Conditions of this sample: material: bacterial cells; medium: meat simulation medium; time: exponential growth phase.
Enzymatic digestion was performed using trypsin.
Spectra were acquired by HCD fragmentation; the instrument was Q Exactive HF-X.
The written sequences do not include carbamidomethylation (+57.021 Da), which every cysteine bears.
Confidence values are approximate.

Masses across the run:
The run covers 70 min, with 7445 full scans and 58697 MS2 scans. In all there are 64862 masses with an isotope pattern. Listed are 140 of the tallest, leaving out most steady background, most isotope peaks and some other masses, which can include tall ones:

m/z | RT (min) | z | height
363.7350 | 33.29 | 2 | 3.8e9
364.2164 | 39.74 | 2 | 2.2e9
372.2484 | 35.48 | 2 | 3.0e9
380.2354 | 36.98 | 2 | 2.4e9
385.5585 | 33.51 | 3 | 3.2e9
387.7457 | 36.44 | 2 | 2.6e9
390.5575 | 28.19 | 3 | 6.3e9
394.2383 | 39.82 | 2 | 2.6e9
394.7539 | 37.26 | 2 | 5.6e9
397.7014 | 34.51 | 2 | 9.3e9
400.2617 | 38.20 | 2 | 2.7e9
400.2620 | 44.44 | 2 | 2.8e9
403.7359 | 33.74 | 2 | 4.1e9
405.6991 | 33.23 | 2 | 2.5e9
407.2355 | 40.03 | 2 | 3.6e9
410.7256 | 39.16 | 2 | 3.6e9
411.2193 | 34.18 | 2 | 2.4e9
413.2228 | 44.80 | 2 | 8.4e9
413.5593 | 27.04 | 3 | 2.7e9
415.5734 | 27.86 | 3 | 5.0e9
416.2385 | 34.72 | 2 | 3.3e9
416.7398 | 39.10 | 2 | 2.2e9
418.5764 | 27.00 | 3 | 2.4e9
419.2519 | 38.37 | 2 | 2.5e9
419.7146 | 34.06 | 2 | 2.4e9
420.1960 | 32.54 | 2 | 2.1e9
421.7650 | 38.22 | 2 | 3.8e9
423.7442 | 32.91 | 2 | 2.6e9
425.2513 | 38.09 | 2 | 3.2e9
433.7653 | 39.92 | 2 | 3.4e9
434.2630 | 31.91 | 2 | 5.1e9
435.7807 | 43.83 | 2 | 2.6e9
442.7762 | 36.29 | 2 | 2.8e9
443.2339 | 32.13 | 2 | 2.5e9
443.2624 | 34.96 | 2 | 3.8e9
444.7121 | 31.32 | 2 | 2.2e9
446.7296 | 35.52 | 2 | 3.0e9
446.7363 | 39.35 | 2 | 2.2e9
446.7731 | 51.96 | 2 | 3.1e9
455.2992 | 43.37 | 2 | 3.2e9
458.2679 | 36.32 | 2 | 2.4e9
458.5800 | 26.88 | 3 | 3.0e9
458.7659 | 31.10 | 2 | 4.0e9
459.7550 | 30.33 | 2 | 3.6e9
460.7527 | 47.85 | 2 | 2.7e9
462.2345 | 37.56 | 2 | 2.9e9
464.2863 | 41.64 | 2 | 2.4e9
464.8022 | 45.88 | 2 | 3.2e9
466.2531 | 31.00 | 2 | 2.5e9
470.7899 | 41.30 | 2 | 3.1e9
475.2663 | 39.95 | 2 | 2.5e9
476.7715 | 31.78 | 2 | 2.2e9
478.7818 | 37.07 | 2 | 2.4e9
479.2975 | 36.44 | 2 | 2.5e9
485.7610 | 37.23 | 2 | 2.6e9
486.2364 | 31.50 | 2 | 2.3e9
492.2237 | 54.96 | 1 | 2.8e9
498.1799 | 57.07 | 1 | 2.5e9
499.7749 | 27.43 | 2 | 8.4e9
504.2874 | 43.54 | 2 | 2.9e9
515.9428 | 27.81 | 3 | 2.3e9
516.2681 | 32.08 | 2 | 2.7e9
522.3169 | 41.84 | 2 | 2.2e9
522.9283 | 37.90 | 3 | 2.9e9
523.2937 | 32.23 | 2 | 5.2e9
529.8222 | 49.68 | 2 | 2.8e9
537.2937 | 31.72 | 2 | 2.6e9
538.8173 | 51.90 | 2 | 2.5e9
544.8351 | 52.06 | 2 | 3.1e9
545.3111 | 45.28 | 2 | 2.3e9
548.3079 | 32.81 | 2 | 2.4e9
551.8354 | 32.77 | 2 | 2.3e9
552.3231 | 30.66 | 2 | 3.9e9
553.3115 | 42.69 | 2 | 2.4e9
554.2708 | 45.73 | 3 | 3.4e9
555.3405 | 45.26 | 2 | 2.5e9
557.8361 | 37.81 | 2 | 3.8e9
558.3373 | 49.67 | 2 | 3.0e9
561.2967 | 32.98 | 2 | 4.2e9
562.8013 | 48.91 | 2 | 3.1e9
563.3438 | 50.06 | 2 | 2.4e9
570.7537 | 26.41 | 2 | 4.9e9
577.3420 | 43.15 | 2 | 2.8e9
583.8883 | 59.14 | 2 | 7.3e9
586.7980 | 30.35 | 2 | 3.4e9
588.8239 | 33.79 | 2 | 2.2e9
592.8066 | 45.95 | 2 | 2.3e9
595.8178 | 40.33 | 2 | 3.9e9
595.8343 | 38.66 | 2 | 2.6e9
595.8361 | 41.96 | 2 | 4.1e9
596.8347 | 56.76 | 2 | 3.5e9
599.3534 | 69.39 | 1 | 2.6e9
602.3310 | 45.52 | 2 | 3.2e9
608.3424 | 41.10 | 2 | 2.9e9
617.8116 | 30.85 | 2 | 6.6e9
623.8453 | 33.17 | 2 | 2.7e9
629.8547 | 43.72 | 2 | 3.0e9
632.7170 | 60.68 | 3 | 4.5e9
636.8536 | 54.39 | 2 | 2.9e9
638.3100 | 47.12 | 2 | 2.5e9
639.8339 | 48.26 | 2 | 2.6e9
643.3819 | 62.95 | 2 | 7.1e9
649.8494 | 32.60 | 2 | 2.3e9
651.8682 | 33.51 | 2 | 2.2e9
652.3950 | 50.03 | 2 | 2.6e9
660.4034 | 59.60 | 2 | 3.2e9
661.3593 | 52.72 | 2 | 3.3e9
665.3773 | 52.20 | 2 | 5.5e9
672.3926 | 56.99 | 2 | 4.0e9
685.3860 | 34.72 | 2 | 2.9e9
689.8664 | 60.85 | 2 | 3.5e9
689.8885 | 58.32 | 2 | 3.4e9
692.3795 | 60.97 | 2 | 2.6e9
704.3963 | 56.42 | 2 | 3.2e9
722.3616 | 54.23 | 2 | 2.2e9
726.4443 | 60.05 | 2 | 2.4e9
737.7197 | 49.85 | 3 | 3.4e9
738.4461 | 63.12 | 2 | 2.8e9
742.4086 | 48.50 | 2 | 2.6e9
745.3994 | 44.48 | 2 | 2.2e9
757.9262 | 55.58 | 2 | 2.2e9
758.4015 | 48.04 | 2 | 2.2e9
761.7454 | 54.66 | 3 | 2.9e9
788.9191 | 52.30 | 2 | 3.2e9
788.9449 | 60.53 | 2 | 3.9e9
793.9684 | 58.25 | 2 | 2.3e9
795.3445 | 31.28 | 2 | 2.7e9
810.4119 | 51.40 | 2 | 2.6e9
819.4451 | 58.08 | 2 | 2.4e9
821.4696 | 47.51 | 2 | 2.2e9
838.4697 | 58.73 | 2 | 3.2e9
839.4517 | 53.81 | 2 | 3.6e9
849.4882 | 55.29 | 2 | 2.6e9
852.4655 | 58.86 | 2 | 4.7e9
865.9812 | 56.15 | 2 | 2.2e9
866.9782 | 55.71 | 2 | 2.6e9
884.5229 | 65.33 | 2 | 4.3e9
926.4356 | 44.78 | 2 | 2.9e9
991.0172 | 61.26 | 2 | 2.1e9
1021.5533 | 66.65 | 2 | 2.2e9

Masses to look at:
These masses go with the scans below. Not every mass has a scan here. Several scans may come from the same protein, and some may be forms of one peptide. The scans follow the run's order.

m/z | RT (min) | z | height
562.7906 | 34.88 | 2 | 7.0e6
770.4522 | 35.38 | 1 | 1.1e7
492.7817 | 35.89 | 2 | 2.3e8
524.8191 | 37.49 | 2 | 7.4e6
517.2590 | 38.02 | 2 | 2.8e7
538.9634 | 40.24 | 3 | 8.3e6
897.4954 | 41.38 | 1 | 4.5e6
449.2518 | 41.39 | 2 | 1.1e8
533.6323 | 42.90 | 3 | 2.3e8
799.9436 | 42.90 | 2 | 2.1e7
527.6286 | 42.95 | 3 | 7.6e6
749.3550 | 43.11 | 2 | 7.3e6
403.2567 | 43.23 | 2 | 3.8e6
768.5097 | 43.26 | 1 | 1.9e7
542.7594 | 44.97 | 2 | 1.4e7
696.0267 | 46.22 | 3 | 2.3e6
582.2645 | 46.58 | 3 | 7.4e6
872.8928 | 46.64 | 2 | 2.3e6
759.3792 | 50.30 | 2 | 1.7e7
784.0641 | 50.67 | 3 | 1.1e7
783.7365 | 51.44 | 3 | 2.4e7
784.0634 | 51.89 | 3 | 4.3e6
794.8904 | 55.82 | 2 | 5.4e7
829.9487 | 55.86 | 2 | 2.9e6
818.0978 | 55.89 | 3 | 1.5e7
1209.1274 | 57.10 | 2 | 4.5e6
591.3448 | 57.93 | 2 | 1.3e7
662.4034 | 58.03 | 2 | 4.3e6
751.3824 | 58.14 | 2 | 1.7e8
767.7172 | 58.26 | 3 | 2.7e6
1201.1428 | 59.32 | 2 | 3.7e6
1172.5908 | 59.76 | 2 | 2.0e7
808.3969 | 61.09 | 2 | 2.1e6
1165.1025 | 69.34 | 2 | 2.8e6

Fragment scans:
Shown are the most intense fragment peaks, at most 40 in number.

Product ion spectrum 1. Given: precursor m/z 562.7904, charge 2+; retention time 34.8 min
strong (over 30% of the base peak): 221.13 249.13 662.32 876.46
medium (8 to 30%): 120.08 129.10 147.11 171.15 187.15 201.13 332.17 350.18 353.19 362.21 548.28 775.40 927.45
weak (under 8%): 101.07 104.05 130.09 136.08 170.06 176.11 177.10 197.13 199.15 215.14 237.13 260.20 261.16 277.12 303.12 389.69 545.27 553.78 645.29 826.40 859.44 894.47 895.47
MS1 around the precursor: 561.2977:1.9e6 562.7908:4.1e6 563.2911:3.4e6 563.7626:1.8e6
Peak annotations: 147.11: y1, 261.16: y2, 362.21: y3, 548.28: y5, 662.32: y6, 775.40: y7, 876.46: y8, 249.13: b2, 350.18: b3, 129.10: y1-H2O, 130.09: y1-NH3, 645.29: y6-NH3, 859.44: y8-NH3, 332.17: b3-H2O, 221.13: a2, 553.78: parent-H2O^2+, 187.15: internal TI-CO, 197.13: internal TI-H2O, 215.14: internal TI, 120.08: F immonium
Match: TFTINGETNK
Conf.: high
Runners-up: none found
Source protein: Phage tail protein (CNY62_02440, A0A1D2K9D6)

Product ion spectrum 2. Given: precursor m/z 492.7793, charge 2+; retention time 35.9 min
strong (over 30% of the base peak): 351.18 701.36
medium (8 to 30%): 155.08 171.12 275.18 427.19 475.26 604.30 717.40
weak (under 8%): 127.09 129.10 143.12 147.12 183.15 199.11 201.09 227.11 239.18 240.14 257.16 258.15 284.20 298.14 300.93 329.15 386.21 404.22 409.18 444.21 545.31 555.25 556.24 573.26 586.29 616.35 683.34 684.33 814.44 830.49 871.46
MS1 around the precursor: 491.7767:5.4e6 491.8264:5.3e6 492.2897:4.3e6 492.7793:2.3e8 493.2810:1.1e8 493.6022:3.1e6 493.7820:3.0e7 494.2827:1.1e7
Peak annotations: 147.12: y1, 275.18: y2, 404.22: y3, 475.26: y4, 604.30: y5, 701.36: y6, 351.18: y6^2+, 814.44: y7, 871.46: y8, 171.12: b2, 284.20: b3, 129.10: y1-H2O, 257.16: y2-H2O, 258.15: y2-NH3, 386.21: y3-H2O, 586.29: y5-H2O, 683.34: y6-H2O, 684.33: y6-NH3, 143.12: a2, 199.11: internal PE-CO, 201.09: internal EA, 227.11: internal PE, 298.14: internal PEA, 329.15: internal AEQ, 427.19: internal PEAE, 555.25: internal PEAEQ
Match: LGIPEAEQK
Conf.: high
Runners-up: none found
Source protein: Fe-S cluster assembly protein SufB (sufB, A0A1D2KL64)

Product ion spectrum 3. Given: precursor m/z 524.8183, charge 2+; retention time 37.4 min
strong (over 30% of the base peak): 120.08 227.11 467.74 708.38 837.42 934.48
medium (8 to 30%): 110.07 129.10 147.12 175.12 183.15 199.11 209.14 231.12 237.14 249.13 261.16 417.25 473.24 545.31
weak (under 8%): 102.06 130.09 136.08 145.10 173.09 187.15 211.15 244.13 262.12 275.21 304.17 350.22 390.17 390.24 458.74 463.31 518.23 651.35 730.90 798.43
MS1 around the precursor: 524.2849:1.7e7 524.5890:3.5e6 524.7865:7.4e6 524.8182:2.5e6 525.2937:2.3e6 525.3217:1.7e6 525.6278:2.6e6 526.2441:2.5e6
Peak annotations: 147.12: y1, 261.16: y2, 473.24: y4, 237.14: b2, 350.22: b3, 463.31: b4, 129.10: y1-H2O, 130.09: y1-NH3, 244.13: y2-NH3, 209.14: a2, 110.07: H immonium
Match: HVIILPN[Deamidated]NK
Conf.: fairly high
Runners-up: none found
Source protein: Putative enzyme structurally related to dihydroxyacetone/glyceraldehyde kinase (yloV, A0A2X0SGJ7)

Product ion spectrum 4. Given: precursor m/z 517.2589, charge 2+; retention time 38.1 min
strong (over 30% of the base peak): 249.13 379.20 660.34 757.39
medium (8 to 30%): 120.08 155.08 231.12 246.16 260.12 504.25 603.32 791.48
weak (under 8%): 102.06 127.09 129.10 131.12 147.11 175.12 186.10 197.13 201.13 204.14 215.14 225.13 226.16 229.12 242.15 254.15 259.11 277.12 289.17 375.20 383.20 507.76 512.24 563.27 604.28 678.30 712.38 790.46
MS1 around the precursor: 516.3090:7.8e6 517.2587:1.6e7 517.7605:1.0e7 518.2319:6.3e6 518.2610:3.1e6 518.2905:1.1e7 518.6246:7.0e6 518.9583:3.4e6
Peak annotations: 175.12: y1, 246.16: y2, 375.20: y3, 504.25: y4, 603.32: y5, 660.34: y6, 757.39: y7, 379.20: y7^2+, 277.12: b2, 259.11: b2-H2O, 102.06: a1, 249.13: a2, 127.09: internal PG-CO, 155.08: internal PG, 201.13: internal VE-CO, 229.12: internal VE, 254.15: internal PGV, 383.20: internal PGVE, 512.24: internal PGVEE, 120.08: F immonium
Match: EFPGVEEAR
Conf.: high
Runners-up: none found
Source protein: bis(5'-nucleosyl)-tetraphosphatase (symmetrical) (yqeK, A0A1D2LGG1)

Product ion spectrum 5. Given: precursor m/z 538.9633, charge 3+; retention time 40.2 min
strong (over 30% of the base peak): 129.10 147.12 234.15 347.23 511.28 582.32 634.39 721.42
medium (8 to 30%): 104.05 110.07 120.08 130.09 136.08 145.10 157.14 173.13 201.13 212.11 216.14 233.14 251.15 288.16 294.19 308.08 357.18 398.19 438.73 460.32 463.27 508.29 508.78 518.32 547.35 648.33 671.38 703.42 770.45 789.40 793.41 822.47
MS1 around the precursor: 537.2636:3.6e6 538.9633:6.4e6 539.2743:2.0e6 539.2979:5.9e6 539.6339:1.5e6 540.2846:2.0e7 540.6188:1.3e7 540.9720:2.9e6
Peak annotations: 147.12: y1, 234.15: y2, 347.23: y3, 460.32: y4, 547.35: y5, 634.39: y6, 721.42: y7, 822.47: y8, 398.19: b3, 511.28: b4, 582.32: b5, 793.41: b7, 129.10: y1-H2O, 130.09: y1-NH3, 216.14: y2-H2O, 508.29: y10-H2O^2+, 508.78: y10-NH3^2+, 518.32: b5-CH4SO, 438.73: b8-H2O^2+, 233.14: a2, 173.13: internal SI-CO, 201.13: internal SI, 212.11: internal PN, 251.15: internal IH, 288.16: internal SSI, 104.05: M immonium, 110.07: H immonium
Match: M[Oxidation]IHLAPNTSSSIISK
Conf.: high
Runners-up: none found
Source protein: Fe-S cluster assembly protein SufB (sufB, A0A1D2KL64)

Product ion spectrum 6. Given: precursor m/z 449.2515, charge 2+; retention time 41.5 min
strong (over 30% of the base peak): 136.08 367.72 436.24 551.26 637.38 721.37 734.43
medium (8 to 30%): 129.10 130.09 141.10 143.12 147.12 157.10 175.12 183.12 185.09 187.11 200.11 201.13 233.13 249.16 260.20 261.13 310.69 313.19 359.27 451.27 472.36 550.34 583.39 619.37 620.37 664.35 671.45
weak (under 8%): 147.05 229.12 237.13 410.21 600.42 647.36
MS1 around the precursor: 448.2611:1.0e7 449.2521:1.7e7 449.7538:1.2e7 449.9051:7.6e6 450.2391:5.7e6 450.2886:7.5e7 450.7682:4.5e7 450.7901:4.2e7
Peak annotations: 175.12: y1, 451.27: y3, 550.34: y4, 637.38: y5, 734.43: y6, 367.72: y6^2+, 261.13: b2, 619.37: y5-H2O, 233.13: a2, 157.10: internal PS-CO, 185.09: internal PS, 187.11: internal SV, 136.08: Y immonium
Match: YPSVYLR
Conf.: high
Runners-up: none found
Source protein: Fe-S cluster assembly protein SufB (sufB, A0A1D2KL64)

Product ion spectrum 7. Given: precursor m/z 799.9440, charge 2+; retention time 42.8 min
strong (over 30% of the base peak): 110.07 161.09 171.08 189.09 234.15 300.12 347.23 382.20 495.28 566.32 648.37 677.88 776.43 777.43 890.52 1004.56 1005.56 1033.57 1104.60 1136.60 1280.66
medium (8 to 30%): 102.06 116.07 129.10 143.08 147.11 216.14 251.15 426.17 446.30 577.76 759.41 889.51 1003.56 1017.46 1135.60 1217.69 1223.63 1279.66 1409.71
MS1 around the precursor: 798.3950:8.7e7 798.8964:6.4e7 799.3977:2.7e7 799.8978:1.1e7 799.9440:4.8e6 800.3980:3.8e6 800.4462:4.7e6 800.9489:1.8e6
Compared with scan 5, this peptide measures about 15.99 Da lighter. Recurring here: scan 5's y1, y2 and y3. Shifted by that mass: scan 5's b3 to 382.20, b4 to 495.28, b5 to 566.32.
Peak annotations: 147.11: y1, 234.15: y2, 347.23: y3, 1033.57: y10, 1104.60: y11, 1217.69: y12, 677.88: y13^2+, 382.20: b3, 495.28: b4, 566.32: b5, 129.10: y1-H2O, 216.14: y2-H2O, 759.41: b7-H2O, 161.09: internal TS-CO, 171.08: internal TS-H2O, 189.09: internal TS, 251.15: internal IH, 110.07: H immonium
Match: MIHLAPNTSSSIISK
Conf.: high
Runners-up: none found
Source protein: Fe-S cluster assembly protein SufB (sufB, A0A1D2KL64)

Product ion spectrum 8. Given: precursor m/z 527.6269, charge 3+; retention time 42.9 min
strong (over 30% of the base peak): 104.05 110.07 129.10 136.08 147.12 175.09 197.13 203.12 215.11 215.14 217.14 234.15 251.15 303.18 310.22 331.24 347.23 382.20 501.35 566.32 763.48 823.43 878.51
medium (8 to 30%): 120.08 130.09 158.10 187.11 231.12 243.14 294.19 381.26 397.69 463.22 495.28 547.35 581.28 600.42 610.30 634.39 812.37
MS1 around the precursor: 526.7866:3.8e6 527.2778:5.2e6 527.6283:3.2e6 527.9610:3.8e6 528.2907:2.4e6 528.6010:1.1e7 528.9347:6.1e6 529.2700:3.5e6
Peak annotations: 147.12: y1, 234.15: y2, 347.23: y3, 547.35: y5, 634.39: y6, 382.20: b3, 495.28: b4, 566.32: b5, 129.10: y1-H2O, 130.09: y1-NH3, 217.14: a2, 104.05: M immonium, 110.07: H immonium
Match: MIHLAPNT[Dehydrated]SSSIISK
Conf.: low
Runners-up: MIHLAPNTS[Dehydrated]SSIISK, very low
These differ only in where the modification sits.
Source protein: Fe-S cluster assembly protein SufB (sufB, A0A1D2KL64)

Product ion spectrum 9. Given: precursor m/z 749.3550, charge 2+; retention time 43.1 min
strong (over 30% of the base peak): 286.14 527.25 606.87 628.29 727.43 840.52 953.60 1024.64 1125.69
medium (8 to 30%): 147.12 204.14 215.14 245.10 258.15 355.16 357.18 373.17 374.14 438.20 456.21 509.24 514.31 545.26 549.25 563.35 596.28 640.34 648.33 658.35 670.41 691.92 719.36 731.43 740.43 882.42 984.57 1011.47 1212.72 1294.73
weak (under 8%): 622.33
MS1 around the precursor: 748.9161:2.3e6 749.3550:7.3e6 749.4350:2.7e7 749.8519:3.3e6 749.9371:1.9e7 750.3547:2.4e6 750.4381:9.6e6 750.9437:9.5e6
Peak annotations: 549.25: y4, 648.33: y5, 719.36: y6, 882.42: y7, 1011.47: y8, 628.29: y10^2+, 596.28: y10-CH4SO^2+, 215.14: a2
Match: ELPM[Oxidation]EYAVEMNR
Conf.: fairly high
Runners-up: none found
Source protein: Fe-S cluster assembly protein SufB (sufB, A0A1D2KL64)
Another precursor seems to contribute: DGLSTAIIGRPNVGK, charge 2, m/z 749.43; its peaks: 147.12: y1, 204.14: y2, 286.14: b3, 514.31: y5, 545.26: b6, 658.35: b7, 670.41: y6, 727.43: y7, 840.52: y8, 953.60: y9, 984.57: b10, 1024.64: y10, 1125.69: y11, 1212.72: y12, 1294.73: b13

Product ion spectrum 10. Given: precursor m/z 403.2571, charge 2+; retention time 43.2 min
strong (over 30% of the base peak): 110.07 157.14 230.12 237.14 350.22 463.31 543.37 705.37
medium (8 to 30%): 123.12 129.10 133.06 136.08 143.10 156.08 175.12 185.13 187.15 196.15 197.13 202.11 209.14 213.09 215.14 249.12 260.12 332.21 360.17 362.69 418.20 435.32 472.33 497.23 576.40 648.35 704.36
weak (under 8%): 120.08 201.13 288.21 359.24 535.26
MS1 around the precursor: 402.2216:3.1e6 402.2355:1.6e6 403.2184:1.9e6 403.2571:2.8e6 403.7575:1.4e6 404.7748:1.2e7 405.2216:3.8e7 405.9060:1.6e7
Compared with scan 3, the neutral mass is about 243.12 Da lighter. The peaks in common include that scan's b2, b3 and b4. Shifted by that mass: that scan's y4 to 230.12 (y2 here).
Peak annotations: 133.06: y1, 230.12: y2, 237.14: b2, 350.22: b3, 463.31: b4, 576.40: b5, 213.09: y2-NH3, 332.21: b3-H2O, 209.14: a2, 435.32: a4, 110.07: H immonium
Match: HVIILPN
Conf.: high
Runners-up: none found
Source protein: Putative enzyme structurally related to dihydroxyacetone/glyceraldehyde kinase (yloV, A0A2X0SGJ7)

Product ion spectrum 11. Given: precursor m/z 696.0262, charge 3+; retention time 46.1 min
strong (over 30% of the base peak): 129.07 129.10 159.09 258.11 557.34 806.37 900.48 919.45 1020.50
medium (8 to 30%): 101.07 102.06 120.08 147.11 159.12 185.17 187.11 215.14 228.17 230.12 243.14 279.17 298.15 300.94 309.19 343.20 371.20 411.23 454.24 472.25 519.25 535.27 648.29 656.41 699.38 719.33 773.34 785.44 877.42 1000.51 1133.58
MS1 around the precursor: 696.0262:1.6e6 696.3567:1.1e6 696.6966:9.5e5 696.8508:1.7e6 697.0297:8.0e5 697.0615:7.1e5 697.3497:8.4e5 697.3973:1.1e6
Peak annotations: 147.11: y1, 557.34: y5, 279.17: y5^2+, 656.41: y6, 785.44: y7, 900.48: y8, 228.17: b2, 699.38: b7, 1000.51: b10, 129.10: y1-H2O, 535.27: y9-NH3^2+, 298.15: internal PAE, 411.23: internal PAEI, 102.06: E immonium, 159.09: W immonium
Match: VKPSEGTVSDWDEVPAEIK
Conf.: fairly high
Runners-up: none found
Source protein: Fe-S cluster assembly protein SufB (sufB, A0A1D2KL64)

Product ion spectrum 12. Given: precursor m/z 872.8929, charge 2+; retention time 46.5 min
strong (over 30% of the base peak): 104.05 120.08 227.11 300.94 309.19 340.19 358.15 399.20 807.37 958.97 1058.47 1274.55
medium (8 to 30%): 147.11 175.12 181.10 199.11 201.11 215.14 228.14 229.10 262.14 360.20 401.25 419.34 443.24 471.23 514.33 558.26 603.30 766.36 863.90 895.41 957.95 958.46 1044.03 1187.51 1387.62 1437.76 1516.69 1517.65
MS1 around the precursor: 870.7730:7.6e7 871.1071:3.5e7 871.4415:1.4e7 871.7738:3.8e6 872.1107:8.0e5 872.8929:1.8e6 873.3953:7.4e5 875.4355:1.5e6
Peak annotations: 147.11: y1, 262.14: y2, 399.20: y3, 603.30: y5, 766.36: y6, 895.41: y7, 1058.47: y8, 1187.51: y9, 1274.55: y10, 1387.62: y11, 1516.69: y12, 807.37: y13^2+, 229.10: b2, 358.15: b3, 471.23: b4, 558.26: b5, 201.11: a2, 443.24: a4, 199.11: internal PE-CO, 227.11: internal PE, 340.19: internal PEL, 104.05: M immonium, 120.08: F immonium
Match: MPELSEYEYGFHDK
Conf.: high
Runners-up: none found
Source protein: Fe-S cluster assembly protein SufB (sufB, A0A1D2KL64)

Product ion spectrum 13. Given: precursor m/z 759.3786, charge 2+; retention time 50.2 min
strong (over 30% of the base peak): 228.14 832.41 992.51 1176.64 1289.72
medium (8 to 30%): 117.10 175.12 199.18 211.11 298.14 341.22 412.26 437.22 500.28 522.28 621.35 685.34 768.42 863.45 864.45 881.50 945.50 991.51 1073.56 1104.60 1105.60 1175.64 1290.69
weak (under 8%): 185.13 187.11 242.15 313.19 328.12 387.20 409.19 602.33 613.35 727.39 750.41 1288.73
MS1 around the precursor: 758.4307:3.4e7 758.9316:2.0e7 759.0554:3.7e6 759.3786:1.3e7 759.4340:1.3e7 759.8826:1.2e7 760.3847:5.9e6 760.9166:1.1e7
Peak annotations: 175.12: y1, 409.19: y3, 522.28: y4, 685.34: y5, 832.41: y6, 945.50: y7, 1073.56: y8, 187.11: b2, 768.42: y6-CH4SO, 881.50: y7-CH4SO, 298.14: b3-H2O
Match: VSEEQLFYLM[Oxidation]SR
Conf.: high
Runners-up: none found
Source protein: Fe-S cluster assembly protein SufB (sufB, A0A1D2KL64)
Another precursor seems to contribute: VQIAIQNQAIFDR, charge 2, m/z 758.43; its peaks: 228.14: b2, 341.22: b3, 412.26: b4, 437.22: y3, 621.35: y5, 863.45: y7, 991.51: y8, 1104.60: y9, 1175.64: y10

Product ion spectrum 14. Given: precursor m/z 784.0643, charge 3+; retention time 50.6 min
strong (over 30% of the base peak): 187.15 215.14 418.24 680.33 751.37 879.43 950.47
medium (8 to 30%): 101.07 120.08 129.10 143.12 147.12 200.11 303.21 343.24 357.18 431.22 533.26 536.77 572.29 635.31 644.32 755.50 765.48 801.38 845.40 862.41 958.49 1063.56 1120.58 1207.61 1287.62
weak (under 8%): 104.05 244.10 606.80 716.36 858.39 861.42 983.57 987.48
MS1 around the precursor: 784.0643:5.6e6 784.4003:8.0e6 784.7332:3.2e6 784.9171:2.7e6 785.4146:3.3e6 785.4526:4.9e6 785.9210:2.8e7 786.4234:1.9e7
Peak annotations: 147.12: y1, 303.21: y3, 418.24: y4, 533.26: y5, 680.33: y6, 751.37: y7, 879.43: y8, 950.47: y9, 1063.56: y10, 1120.58: y11, 1207.61: y12, 215.14: b2, 716.36: b6, 845.40: b7, 958.49: b8, 536.77: b9^2+, 572.29: b10^2+, 1287.62: b12, 644.32: b12^2+, 129.10: y1-H2O, 861.42: y8-H2O, 862.41: y8-NH3, 431.22: y8-H2O^2+, 606.80: b11-H2O^2+, 635.31: b12-H2O^2+, 187.15: a2, 200.11: internal AQ, 357.18: internal EIN, 101.07: Q immonium, 120.08: F immonium
Match: TIEDKEEINASGLAQAFDN[Deamidated]GVK
Conf.: high
Runners-up: none found
Source protein: Putative enzyme structurally related to dihydroxyacetone/glyceraldehyde kinase (yloV, A0A2X0SGJ7)

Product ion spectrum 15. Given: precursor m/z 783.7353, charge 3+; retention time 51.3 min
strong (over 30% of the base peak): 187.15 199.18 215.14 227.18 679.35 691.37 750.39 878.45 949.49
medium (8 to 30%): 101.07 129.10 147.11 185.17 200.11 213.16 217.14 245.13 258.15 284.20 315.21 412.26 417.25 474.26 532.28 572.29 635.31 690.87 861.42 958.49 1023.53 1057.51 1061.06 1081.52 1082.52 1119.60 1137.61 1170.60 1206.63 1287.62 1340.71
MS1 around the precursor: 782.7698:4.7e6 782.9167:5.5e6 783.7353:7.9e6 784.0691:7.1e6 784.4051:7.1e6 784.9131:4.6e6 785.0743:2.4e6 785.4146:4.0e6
Against scan 14, this peptide measures about 0.99 Da lighter. The peaks in common include scan 14's b2, b8, b10^2+, b12 and y1. Shifted by that mass: scan 14's y4 to 417.25, y5 to 532.28, y6 to 679.35, y7 to 750.39, y8 to 878.45.
Peak annotations: 147.11: y1, 417.25: y4, 532.28: y5, 679.35: y6, 750.39: y7, 878.45: y8, 949.49: y9, 1119.60: y11, 1206.63: y12, 215.14: b2, 958.49: b8, 572.29: b10^2+, 1287.62: b12, 129.10: y1-H2O, 861.42: y8-NH3, 635.31: b12-H2O^2+, 187.15: a2, 200.11: internal AQ, 258.15: internal KE, 101.07: Q immonium
Match: TIEDKEEINASGLAQAFDNGVK
Conf.: high
Runners-up: none found
Source protein: Putative enzyme structurally related to dihydroxyacetone/glyceraldehyde kinase (yloV, A0A2X0SGJ7)
Another precursor seems to contribute: IIGLLEQQEMPAPK, charge 2, m/z 783.94; its peaks: 227.18: b2, 284.20: b3, 315.21: y3, 412.26: y4, 1057.51: y9, 1170.60: y10, 1340.71: y12

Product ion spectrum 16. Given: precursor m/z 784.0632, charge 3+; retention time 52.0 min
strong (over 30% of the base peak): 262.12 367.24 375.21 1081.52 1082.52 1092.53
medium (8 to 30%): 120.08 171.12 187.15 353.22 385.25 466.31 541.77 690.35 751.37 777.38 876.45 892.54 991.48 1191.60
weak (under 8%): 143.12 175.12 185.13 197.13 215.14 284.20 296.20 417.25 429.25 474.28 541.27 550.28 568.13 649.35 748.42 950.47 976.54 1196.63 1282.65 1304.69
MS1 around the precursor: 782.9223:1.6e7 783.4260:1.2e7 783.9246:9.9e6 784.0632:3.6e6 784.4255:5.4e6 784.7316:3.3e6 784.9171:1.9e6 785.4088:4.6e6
Peak annotations: nothing assigned
Match: unidentified

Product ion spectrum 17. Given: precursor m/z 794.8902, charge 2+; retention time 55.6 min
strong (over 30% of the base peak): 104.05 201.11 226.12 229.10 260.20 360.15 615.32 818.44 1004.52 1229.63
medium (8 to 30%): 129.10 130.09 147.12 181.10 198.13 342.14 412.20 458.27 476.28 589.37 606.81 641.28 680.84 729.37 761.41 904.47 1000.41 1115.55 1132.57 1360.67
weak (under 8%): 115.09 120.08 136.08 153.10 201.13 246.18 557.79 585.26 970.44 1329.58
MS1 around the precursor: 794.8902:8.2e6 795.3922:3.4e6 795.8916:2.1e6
Peak annotations: 147.12: y1, 260.20: y2, 476.28: y4, 761.41: y7, 818.44: y8, 1004.52: y9, 1229.63: y11, 615.32: y11^2+, 1360.67: y12, 680.84: y12^2+, 729.37: y13^2+, 229.10: b2, 360.15: b3, 585.26: b5, 1000.41: b9, 1329.58: b12, 129.10: y1-H2O, 130.09: y1-NH3, 458.27: y4-H2O, 1115.55: y10-NH3, 557.79: y10-H2O^2+, 606.81: y11-NH3^2+, 342.14: b3-H2O, 201.11: a2, 198.13: internal PQ-CO, 201.13: internal LS, 226.12: internal PQ, 412.20: internal PQW, 641.28: internal PQWGGD, 104.05: M immonium
Match: MPMPQWGGDLSELK
Conf.: high
Runners-up: none found
Source protein: Fe-S cluster assembly protein SufB (sufB, A0A1D2KL64)

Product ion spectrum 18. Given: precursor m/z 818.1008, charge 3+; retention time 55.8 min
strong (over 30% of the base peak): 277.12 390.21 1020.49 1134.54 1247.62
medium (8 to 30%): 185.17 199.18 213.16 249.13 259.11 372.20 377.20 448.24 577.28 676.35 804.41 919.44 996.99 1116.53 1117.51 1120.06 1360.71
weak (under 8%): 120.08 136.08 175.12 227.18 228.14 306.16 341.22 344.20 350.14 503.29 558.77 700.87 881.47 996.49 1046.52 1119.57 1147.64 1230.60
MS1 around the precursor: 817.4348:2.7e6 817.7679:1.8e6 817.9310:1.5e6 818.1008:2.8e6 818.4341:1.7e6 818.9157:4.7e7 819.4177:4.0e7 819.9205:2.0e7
Peak annotations: nothing assigned
Match: not identified

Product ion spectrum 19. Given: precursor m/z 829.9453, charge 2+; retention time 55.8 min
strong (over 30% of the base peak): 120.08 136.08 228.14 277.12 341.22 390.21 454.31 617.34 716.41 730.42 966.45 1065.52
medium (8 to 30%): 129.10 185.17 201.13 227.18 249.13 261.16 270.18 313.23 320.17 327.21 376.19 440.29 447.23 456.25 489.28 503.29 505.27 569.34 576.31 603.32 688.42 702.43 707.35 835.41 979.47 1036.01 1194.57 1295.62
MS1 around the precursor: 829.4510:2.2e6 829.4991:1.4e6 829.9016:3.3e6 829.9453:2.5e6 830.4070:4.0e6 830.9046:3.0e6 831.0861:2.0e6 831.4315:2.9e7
Peak annotations: nothing assigned
Match: no peptide assigned

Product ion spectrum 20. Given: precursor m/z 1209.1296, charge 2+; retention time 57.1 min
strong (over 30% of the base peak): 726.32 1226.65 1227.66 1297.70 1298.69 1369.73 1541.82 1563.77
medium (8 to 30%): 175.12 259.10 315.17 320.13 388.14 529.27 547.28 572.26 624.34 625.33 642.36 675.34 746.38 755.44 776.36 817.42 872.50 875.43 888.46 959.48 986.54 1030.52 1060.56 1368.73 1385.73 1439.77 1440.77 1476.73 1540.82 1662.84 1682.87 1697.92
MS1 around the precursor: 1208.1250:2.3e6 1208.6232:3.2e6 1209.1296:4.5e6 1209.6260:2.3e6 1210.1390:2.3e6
Peak annotations: 175.12: y1, 872.50: y8, 986.54: y9, 1476.73: y14, 1563.77: y15, 1662.84: y16, 888.46: y17^2+, 315.17: b3, 529.27: b5, 642.36: b6, 755.44: b7, 1298.69: y12-CH4SO, 624.34: b6-H2O, 625.33: b6-NH3
Match: SLNVDIIVSGGQTM[Oxidation]NPSTADLLR
Conf.: fairly high
Runners-up: none found
Source protein: Putative enzyme structurally related to dihydroxyacetone/glyceraldehyde kinase (yloV, A0A2X0SGJ7)
Another precursor seems to contribute: AIEEEFGVTAAAPVAAAAAGAAAEEK, charge 2, m/z 1208.12; its peaks: 547.28: y5, 572.26: b5, 675.34: y7, 746.38: y8, 776.36: b7, 817.42: y9, 875.43: b8, 1226.65: y14, 1297.70: y15, 1368.73: y16, 1439.77: y17, 1540.82: y18

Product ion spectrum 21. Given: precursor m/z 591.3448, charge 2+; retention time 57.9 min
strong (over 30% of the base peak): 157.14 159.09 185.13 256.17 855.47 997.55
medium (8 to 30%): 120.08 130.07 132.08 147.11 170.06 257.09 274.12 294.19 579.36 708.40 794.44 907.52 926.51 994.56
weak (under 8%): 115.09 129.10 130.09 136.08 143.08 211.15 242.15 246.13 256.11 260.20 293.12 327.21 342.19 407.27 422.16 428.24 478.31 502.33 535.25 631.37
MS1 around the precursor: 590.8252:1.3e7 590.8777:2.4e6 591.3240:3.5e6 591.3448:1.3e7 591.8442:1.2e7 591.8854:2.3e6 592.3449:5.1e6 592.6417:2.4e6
Peak annotations: 147.11: y1, 294.19: y2, 407.27: y3, 478.31: y4, 579.36: y5, 708.40: y6, 855.47: y7, 428.24: y7^2+, 926.51: y8, 997.55: y9, 185.13: b2, 256.17: b3, 327.21: b4, 129.10: y1-H2O, 130.09: y1-NH3, 157.14: a2, 115.09: internal AA-CO, 143.08: internal AA, 120.08: F immonium
Match: ALAAFETALFK
Conf.: fairly high
Runners-up: none found
Source protein: Phage tail protein (CNY62_02440, A0A1D2K9D6)
Another precursor seems to contribute: WSIYEELIK, charge 2, m/z 590.82; its peaks: 260.20: y2, 274.12: b2, 502.33: y4, 631.37: y5, 794.44: y6, 907.52: y7, 994.56: y8

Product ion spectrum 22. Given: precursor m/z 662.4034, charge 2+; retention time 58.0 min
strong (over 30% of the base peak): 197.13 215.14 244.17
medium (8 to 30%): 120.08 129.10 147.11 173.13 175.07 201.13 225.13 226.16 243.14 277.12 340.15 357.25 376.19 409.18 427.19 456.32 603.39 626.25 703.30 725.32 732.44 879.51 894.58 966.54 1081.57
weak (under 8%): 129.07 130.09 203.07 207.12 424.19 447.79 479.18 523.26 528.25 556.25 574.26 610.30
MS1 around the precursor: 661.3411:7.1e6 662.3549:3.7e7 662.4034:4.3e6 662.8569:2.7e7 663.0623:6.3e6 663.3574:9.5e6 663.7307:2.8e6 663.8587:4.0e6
Peak annotations: 147.11: y1, 456.32: y4, 894.58: y8, 447.79: y8^2+, 201.13: b2, 129.10: y1-H2O, 130.09: y1-NH3, 173.13: a2, 244.17: a3
Match: SLAGTPDLLPVLK
Conf.: fairly high
Runners-up: none found
Source protein: Putative enzyme structurally related to dihydroxyacetone/glyceraldehyde kinase (yloV, A0A2X0SGJ7)

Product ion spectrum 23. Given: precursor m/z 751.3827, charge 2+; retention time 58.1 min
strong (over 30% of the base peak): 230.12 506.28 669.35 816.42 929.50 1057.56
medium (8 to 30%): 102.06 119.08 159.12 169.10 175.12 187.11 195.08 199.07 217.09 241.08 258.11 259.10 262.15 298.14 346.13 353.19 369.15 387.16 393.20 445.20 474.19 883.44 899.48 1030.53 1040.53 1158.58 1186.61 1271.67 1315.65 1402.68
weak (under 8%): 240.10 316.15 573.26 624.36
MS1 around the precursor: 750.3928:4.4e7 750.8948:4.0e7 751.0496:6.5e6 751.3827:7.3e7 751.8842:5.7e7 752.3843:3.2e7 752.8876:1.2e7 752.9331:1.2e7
Compared with scan 13, this peptide measures about 15.99 Da lighter. Recurring here: that scan's b2 and y1. Moved by the same mass: that scan's y3 to 393.20, y4 to 506.28, y5 to 669.35, y6 to 816.42, y7 to 929.50.
Peak annotations: 175.12: y1, 262.15: y2, 393.20: y3, 506.28: y4, 669.35: y5, 816.42: y6, 929.50: y7, 1057.56: y8, 1186.61: y9, 1315.65: y10, 1402.68: y11, 187.11: b2, 316.15: b3, 445.20: b4, 573.26: b5, 1040.53: y8-NH3, 169.10: b2-H2O, 298.14: b3-H2O, 159.12: a2, 199.07: internal SE-H2O, 217.09: internal SE, 230.12: internal EQ-CO, 240.10: internal EQ-H2O, 241.08: internal EE-H2O, 258.11: internal EQ, 259.10: internal EE, 346.13: internal SEE, 369.15: internal EEQ-H2O, 387.16: internal EEQ, 474.19: internal SEEQ, 102.06: E immonium
Match: VSEEQLFYLMSR
Conf.: high
Runners-up: none found
Source protein: Fe-S cluster assembly protein SufB (sufB, A0A1D2KL64)

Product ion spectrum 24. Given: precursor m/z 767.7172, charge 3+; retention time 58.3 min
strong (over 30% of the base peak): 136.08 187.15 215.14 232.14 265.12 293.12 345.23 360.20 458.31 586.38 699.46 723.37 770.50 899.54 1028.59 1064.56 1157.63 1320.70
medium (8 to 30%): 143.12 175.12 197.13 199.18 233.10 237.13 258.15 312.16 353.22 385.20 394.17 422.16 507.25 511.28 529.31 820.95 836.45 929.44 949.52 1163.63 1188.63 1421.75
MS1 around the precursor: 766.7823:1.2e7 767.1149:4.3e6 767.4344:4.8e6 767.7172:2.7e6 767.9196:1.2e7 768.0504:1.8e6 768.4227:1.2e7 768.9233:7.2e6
Peak annotations: 175.12: y1, 360.20: y3, 1188.63: y11, 820.95: y15^2+, 233.10: a2
Match: EMGIDDPEILGAITFHTTGQR
Conf.: low
Runners-up: none found
Source protein: bis(5'-nucleosyl)-tetraphosphatase (symmetrical) (yqeK, A0A1D2LGG1), if the peptide is right

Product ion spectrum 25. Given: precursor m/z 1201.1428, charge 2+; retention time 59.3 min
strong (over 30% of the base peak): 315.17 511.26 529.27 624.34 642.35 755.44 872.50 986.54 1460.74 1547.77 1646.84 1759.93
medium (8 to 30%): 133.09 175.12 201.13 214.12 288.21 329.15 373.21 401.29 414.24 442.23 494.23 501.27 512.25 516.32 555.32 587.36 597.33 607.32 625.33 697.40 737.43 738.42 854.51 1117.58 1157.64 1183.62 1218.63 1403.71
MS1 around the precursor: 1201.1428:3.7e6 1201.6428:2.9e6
Relative to scan 20, the neutral mass is about 15.97 Da lighter. Shared peaks include scan 20's b3, b5, b6, b7, y1, y8 and y9. Shifted by that mass: that scan's y14 to 1460.74, y15 to 1547.77, y16 to 1646.84.
Peak annotations: 175.12: y1, 288.21: y2, 401.29: y3, 516.32: y4, 587.36: y5, 872.50: y8, 986.54: y9, 1117.58: y10, 1218.63: y11, 1403.71: y13, 1460.74: y14, 1547.77: y15, 1646.84: y16, 1759.93: y17, 201.13: b2, 315.17: b3, 414.24: b4, 529.27: b5, 642.35: b6, 755.44: b7, 854.51: b8, 511.26: b5-H2O, 512.25: b5-NH3, 624.34: b6-H2O, 625.33: b6-NH3, 737.43: b7-H2O, 738.42: b7-NH3, 501.27: a5, 214.12: internal NV, 329.15: internal NVD, 442.23: internal LNVD
Match: SLNVDIIVSGGQTMNPSTADLLR
Conf.: high
Runners-up: none found
Source protein: Putative enzyme structurally related to dihydroxyacetone/glyceraldehyde kinase (yloV, A0A2X0SGJ7)

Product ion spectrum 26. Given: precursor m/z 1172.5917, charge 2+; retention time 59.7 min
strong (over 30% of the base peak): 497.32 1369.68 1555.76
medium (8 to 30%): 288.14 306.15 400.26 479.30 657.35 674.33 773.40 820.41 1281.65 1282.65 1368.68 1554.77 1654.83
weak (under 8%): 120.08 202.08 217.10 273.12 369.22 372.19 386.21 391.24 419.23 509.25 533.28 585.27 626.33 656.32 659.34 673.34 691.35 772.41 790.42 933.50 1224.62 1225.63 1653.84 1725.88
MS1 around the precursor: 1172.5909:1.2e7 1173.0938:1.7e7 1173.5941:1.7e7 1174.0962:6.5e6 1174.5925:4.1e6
Peak annotations: 400.26: y4, 497.32: y5, 657.35: y6, 820.41: y7, 933.50: y8, 1224.62: y11, 1281.65: y12, 1368.68: y13, 1554.77: y14, 1653.84: y15, 306.15: b3, 419.23: b4, 533.28: b5, 691.35: b7, 790.42: b8, 217.10: b2-H2O, 288.14: b3-H2O, 673.34: b7-H2O, 674.33: b7-NH3, 772.41: b8-H2O, 773.40: b8-NH3, 391.24: a4, 202.08: internal NS, 273.12: internal NSA, 372.19: internal NSAV, 386.21: internal SALN, 120.08: F immonium, 1225.63: y11 iso1, 1282.65: y12 iso1, 1369.68: y13 iso1
Match: FSALNSAVWSGGSFIYCPPGVK
Conf.: high
Runners-up: none found
Source protein: Fe-S cluster assembly protein SufB (sufB, A0A1D2KL64)

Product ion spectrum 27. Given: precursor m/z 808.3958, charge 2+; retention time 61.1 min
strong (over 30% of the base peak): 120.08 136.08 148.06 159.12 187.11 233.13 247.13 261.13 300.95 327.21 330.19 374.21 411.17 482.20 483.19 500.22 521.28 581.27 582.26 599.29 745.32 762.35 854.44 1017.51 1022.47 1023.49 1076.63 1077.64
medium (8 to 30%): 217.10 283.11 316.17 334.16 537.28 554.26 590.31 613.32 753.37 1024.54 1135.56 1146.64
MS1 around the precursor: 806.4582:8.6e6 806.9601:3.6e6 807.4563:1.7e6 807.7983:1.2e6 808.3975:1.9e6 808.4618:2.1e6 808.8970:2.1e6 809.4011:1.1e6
Peak annotations: 148.06: y1, 247.13: y2, 334.16: y3, 854.44: y7, 1017.51: y8, 500.22: b5, 599.29: b6, 762.35: b7, 1022.47: b9, 1135.56: b10, 283.11: b3-H2O, 411.17: b4-H2O, 482.20: b5-H2O, 483.19: b5-NH3, 581.27: b6-H2O, 582.26: b6-NH3, 745.32: b7-NH3, 159.12: internal SV-CO, 187.11: internal SV, 233.13: internal YP-CO, 261.13: internal YP, 374.21: internal PYL, 521.28: internal PYLF, 120.08: F immonium, 136.08: Y immonium
Match: EGNQAVYPYLFSVE
Conf.: high
Runners-up: none found
Source protein: Putative enzyme structurally related to dihydroxyacetone/glyceraldehyde kinase (yloV, A0A2X0SGJ7)

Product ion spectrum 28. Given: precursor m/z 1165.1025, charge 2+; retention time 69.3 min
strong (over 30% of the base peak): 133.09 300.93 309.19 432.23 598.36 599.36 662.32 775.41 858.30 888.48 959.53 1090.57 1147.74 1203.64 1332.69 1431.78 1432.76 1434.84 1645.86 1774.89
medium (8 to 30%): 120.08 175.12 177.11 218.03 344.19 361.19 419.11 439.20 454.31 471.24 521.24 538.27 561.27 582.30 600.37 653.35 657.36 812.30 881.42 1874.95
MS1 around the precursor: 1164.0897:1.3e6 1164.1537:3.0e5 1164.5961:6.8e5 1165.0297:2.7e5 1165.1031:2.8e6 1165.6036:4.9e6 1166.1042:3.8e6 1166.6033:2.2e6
Peak annotations: 175.12: y1, 361.19: y3, 432.23: y4, 561.27: y5, 662.32: y6, 775.41: y7, 888.48: y8, 959.53: y9, 1090.57: y10, 1203.64: y11, 1332.69: y12, 1431.78: y13, 1645.86: y15, 1774.89: y16, 439.20: b5-NH3, 538.27: b6-NH3, 881.42: b9-NH3, 344.19: internal ITE
Match: AVNNGVEDVVELMAIITEAGER
Conf.: high
Runners-up: none found
Source protein: Putative enzyme structurally related to dihydroxyacetone/glyceraldehyde kinase (yloV, A0A2X0SGJ7)

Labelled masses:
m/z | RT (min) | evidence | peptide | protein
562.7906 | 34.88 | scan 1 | TFTINGETNK | Phage tail protein (A0A1D2K9D6)
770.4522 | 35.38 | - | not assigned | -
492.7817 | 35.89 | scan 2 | LGIPEAEQK | sufB
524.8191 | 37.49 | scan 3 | HVIILPN[Deamidated]NK | yloV
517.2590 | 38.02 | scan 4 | EFPGVEEAR | yqeK
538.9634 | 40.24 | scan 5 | M[Oxidation]IHLAPNTSSSIISK | sufB
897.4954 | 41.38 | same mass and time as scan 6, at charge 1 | YPSVYLR | sufB
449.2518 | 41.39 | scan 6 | YPSVYLR | sufB
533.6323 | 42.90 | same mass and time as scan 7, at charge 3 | MIHLAPNTSSSIISK | sufB
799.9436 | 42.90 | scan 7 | MIHLAPNTSSSIISK | sufB
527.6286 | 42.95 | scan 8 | MIHLAPNT[Dehydrated]SSSIISK (site uncertain) | sufB
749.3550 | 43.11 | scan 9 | ELPM[Oxidation]EYAVEMNR | sufB
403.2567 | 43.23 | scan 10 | HVIILPN | yloV
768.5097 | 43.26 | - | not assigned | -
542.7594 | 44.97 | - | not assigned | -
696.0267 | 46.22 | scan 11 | VKPSEGTVSDWDEVPAEIK | sufB
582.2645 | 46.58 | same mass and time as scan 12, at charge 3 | MPELSEYEYGFHDK | sufB
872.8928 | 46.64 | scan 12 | MPELSEYEYGFHDK | sufB
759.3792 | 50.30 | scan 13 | VSEEQLFYLM[Oxidation]SR | sufB
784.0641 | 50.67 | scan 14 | TIEDKEEINASGLAQAFDN[Deamidated]GVK | yloV
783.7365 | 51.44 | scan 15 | TIEDKEEINASGLAQAFDNGVK | yloV
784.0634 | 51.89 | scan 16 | not assigned | -
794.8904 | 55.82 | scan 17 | MPMPQWGGDLSELK | sufB
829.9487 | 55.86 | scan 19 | not assigned | -
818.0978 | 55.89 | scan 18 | not assigned | -
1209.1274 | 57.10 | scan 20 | SLNVDIIVSGGQTM[Oxidation]NPSTADLLR | yloV
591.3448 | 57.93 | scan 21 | ALAAFETALFK | Phage tail protein (A0A1D2K9D6)
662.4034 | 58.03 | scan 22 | SLAGTPDLLPVLK | yloV
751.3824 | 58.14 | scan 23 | VSEEQLFYLMSR | sufB
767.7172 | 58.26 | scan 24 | EMGIDDPEILGAITFHTTGQR (uncertain) | yqeK, if the peptide is right
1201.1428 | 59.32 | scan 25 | SLNVDIIVSGGQTMNPSTADLLR | yloV
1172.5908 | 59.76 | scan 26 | FSALNSAVWSGGSFIYCPPGVK | sufB
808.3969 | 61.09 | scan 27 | EGNQAVYPYLFSVE | yloV
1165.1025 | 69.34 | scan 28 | AVNNGVEDVVELMAIITEAGER | yloV

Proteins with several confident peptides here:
- Scans 1 and 21: 2 peptides of Phage tail protein (CNY62_02440, A0A1D2K9D6). These scans cover residues 23-32 and 175-185 of its 193 residues.
- Scans 2, 5, 6, 7, 8, 9, 11, 12, 13, 17, 23 and 26: 9 peptides of Fe-S cluster assembly protein SufB (sufB, A0A1D2KL64). These scans cover residues 5-18, 61-74, 82-100, 106-114, 172-193, 299-305, 331-345, 410-421 and 443-454 of its 465 residues.
- Scans 3, 10, 14, 15, 20, 22, 25, 27 and 28: 7 peptides of Putative enzyme structurally related to dihydroxyacetone/glyceraldehyde kinase (yloV, A0A2X0SGJ7). These scans cover residues 98-119, 147-181, 352-374, 383-391 and 538-551 of its 551 residues.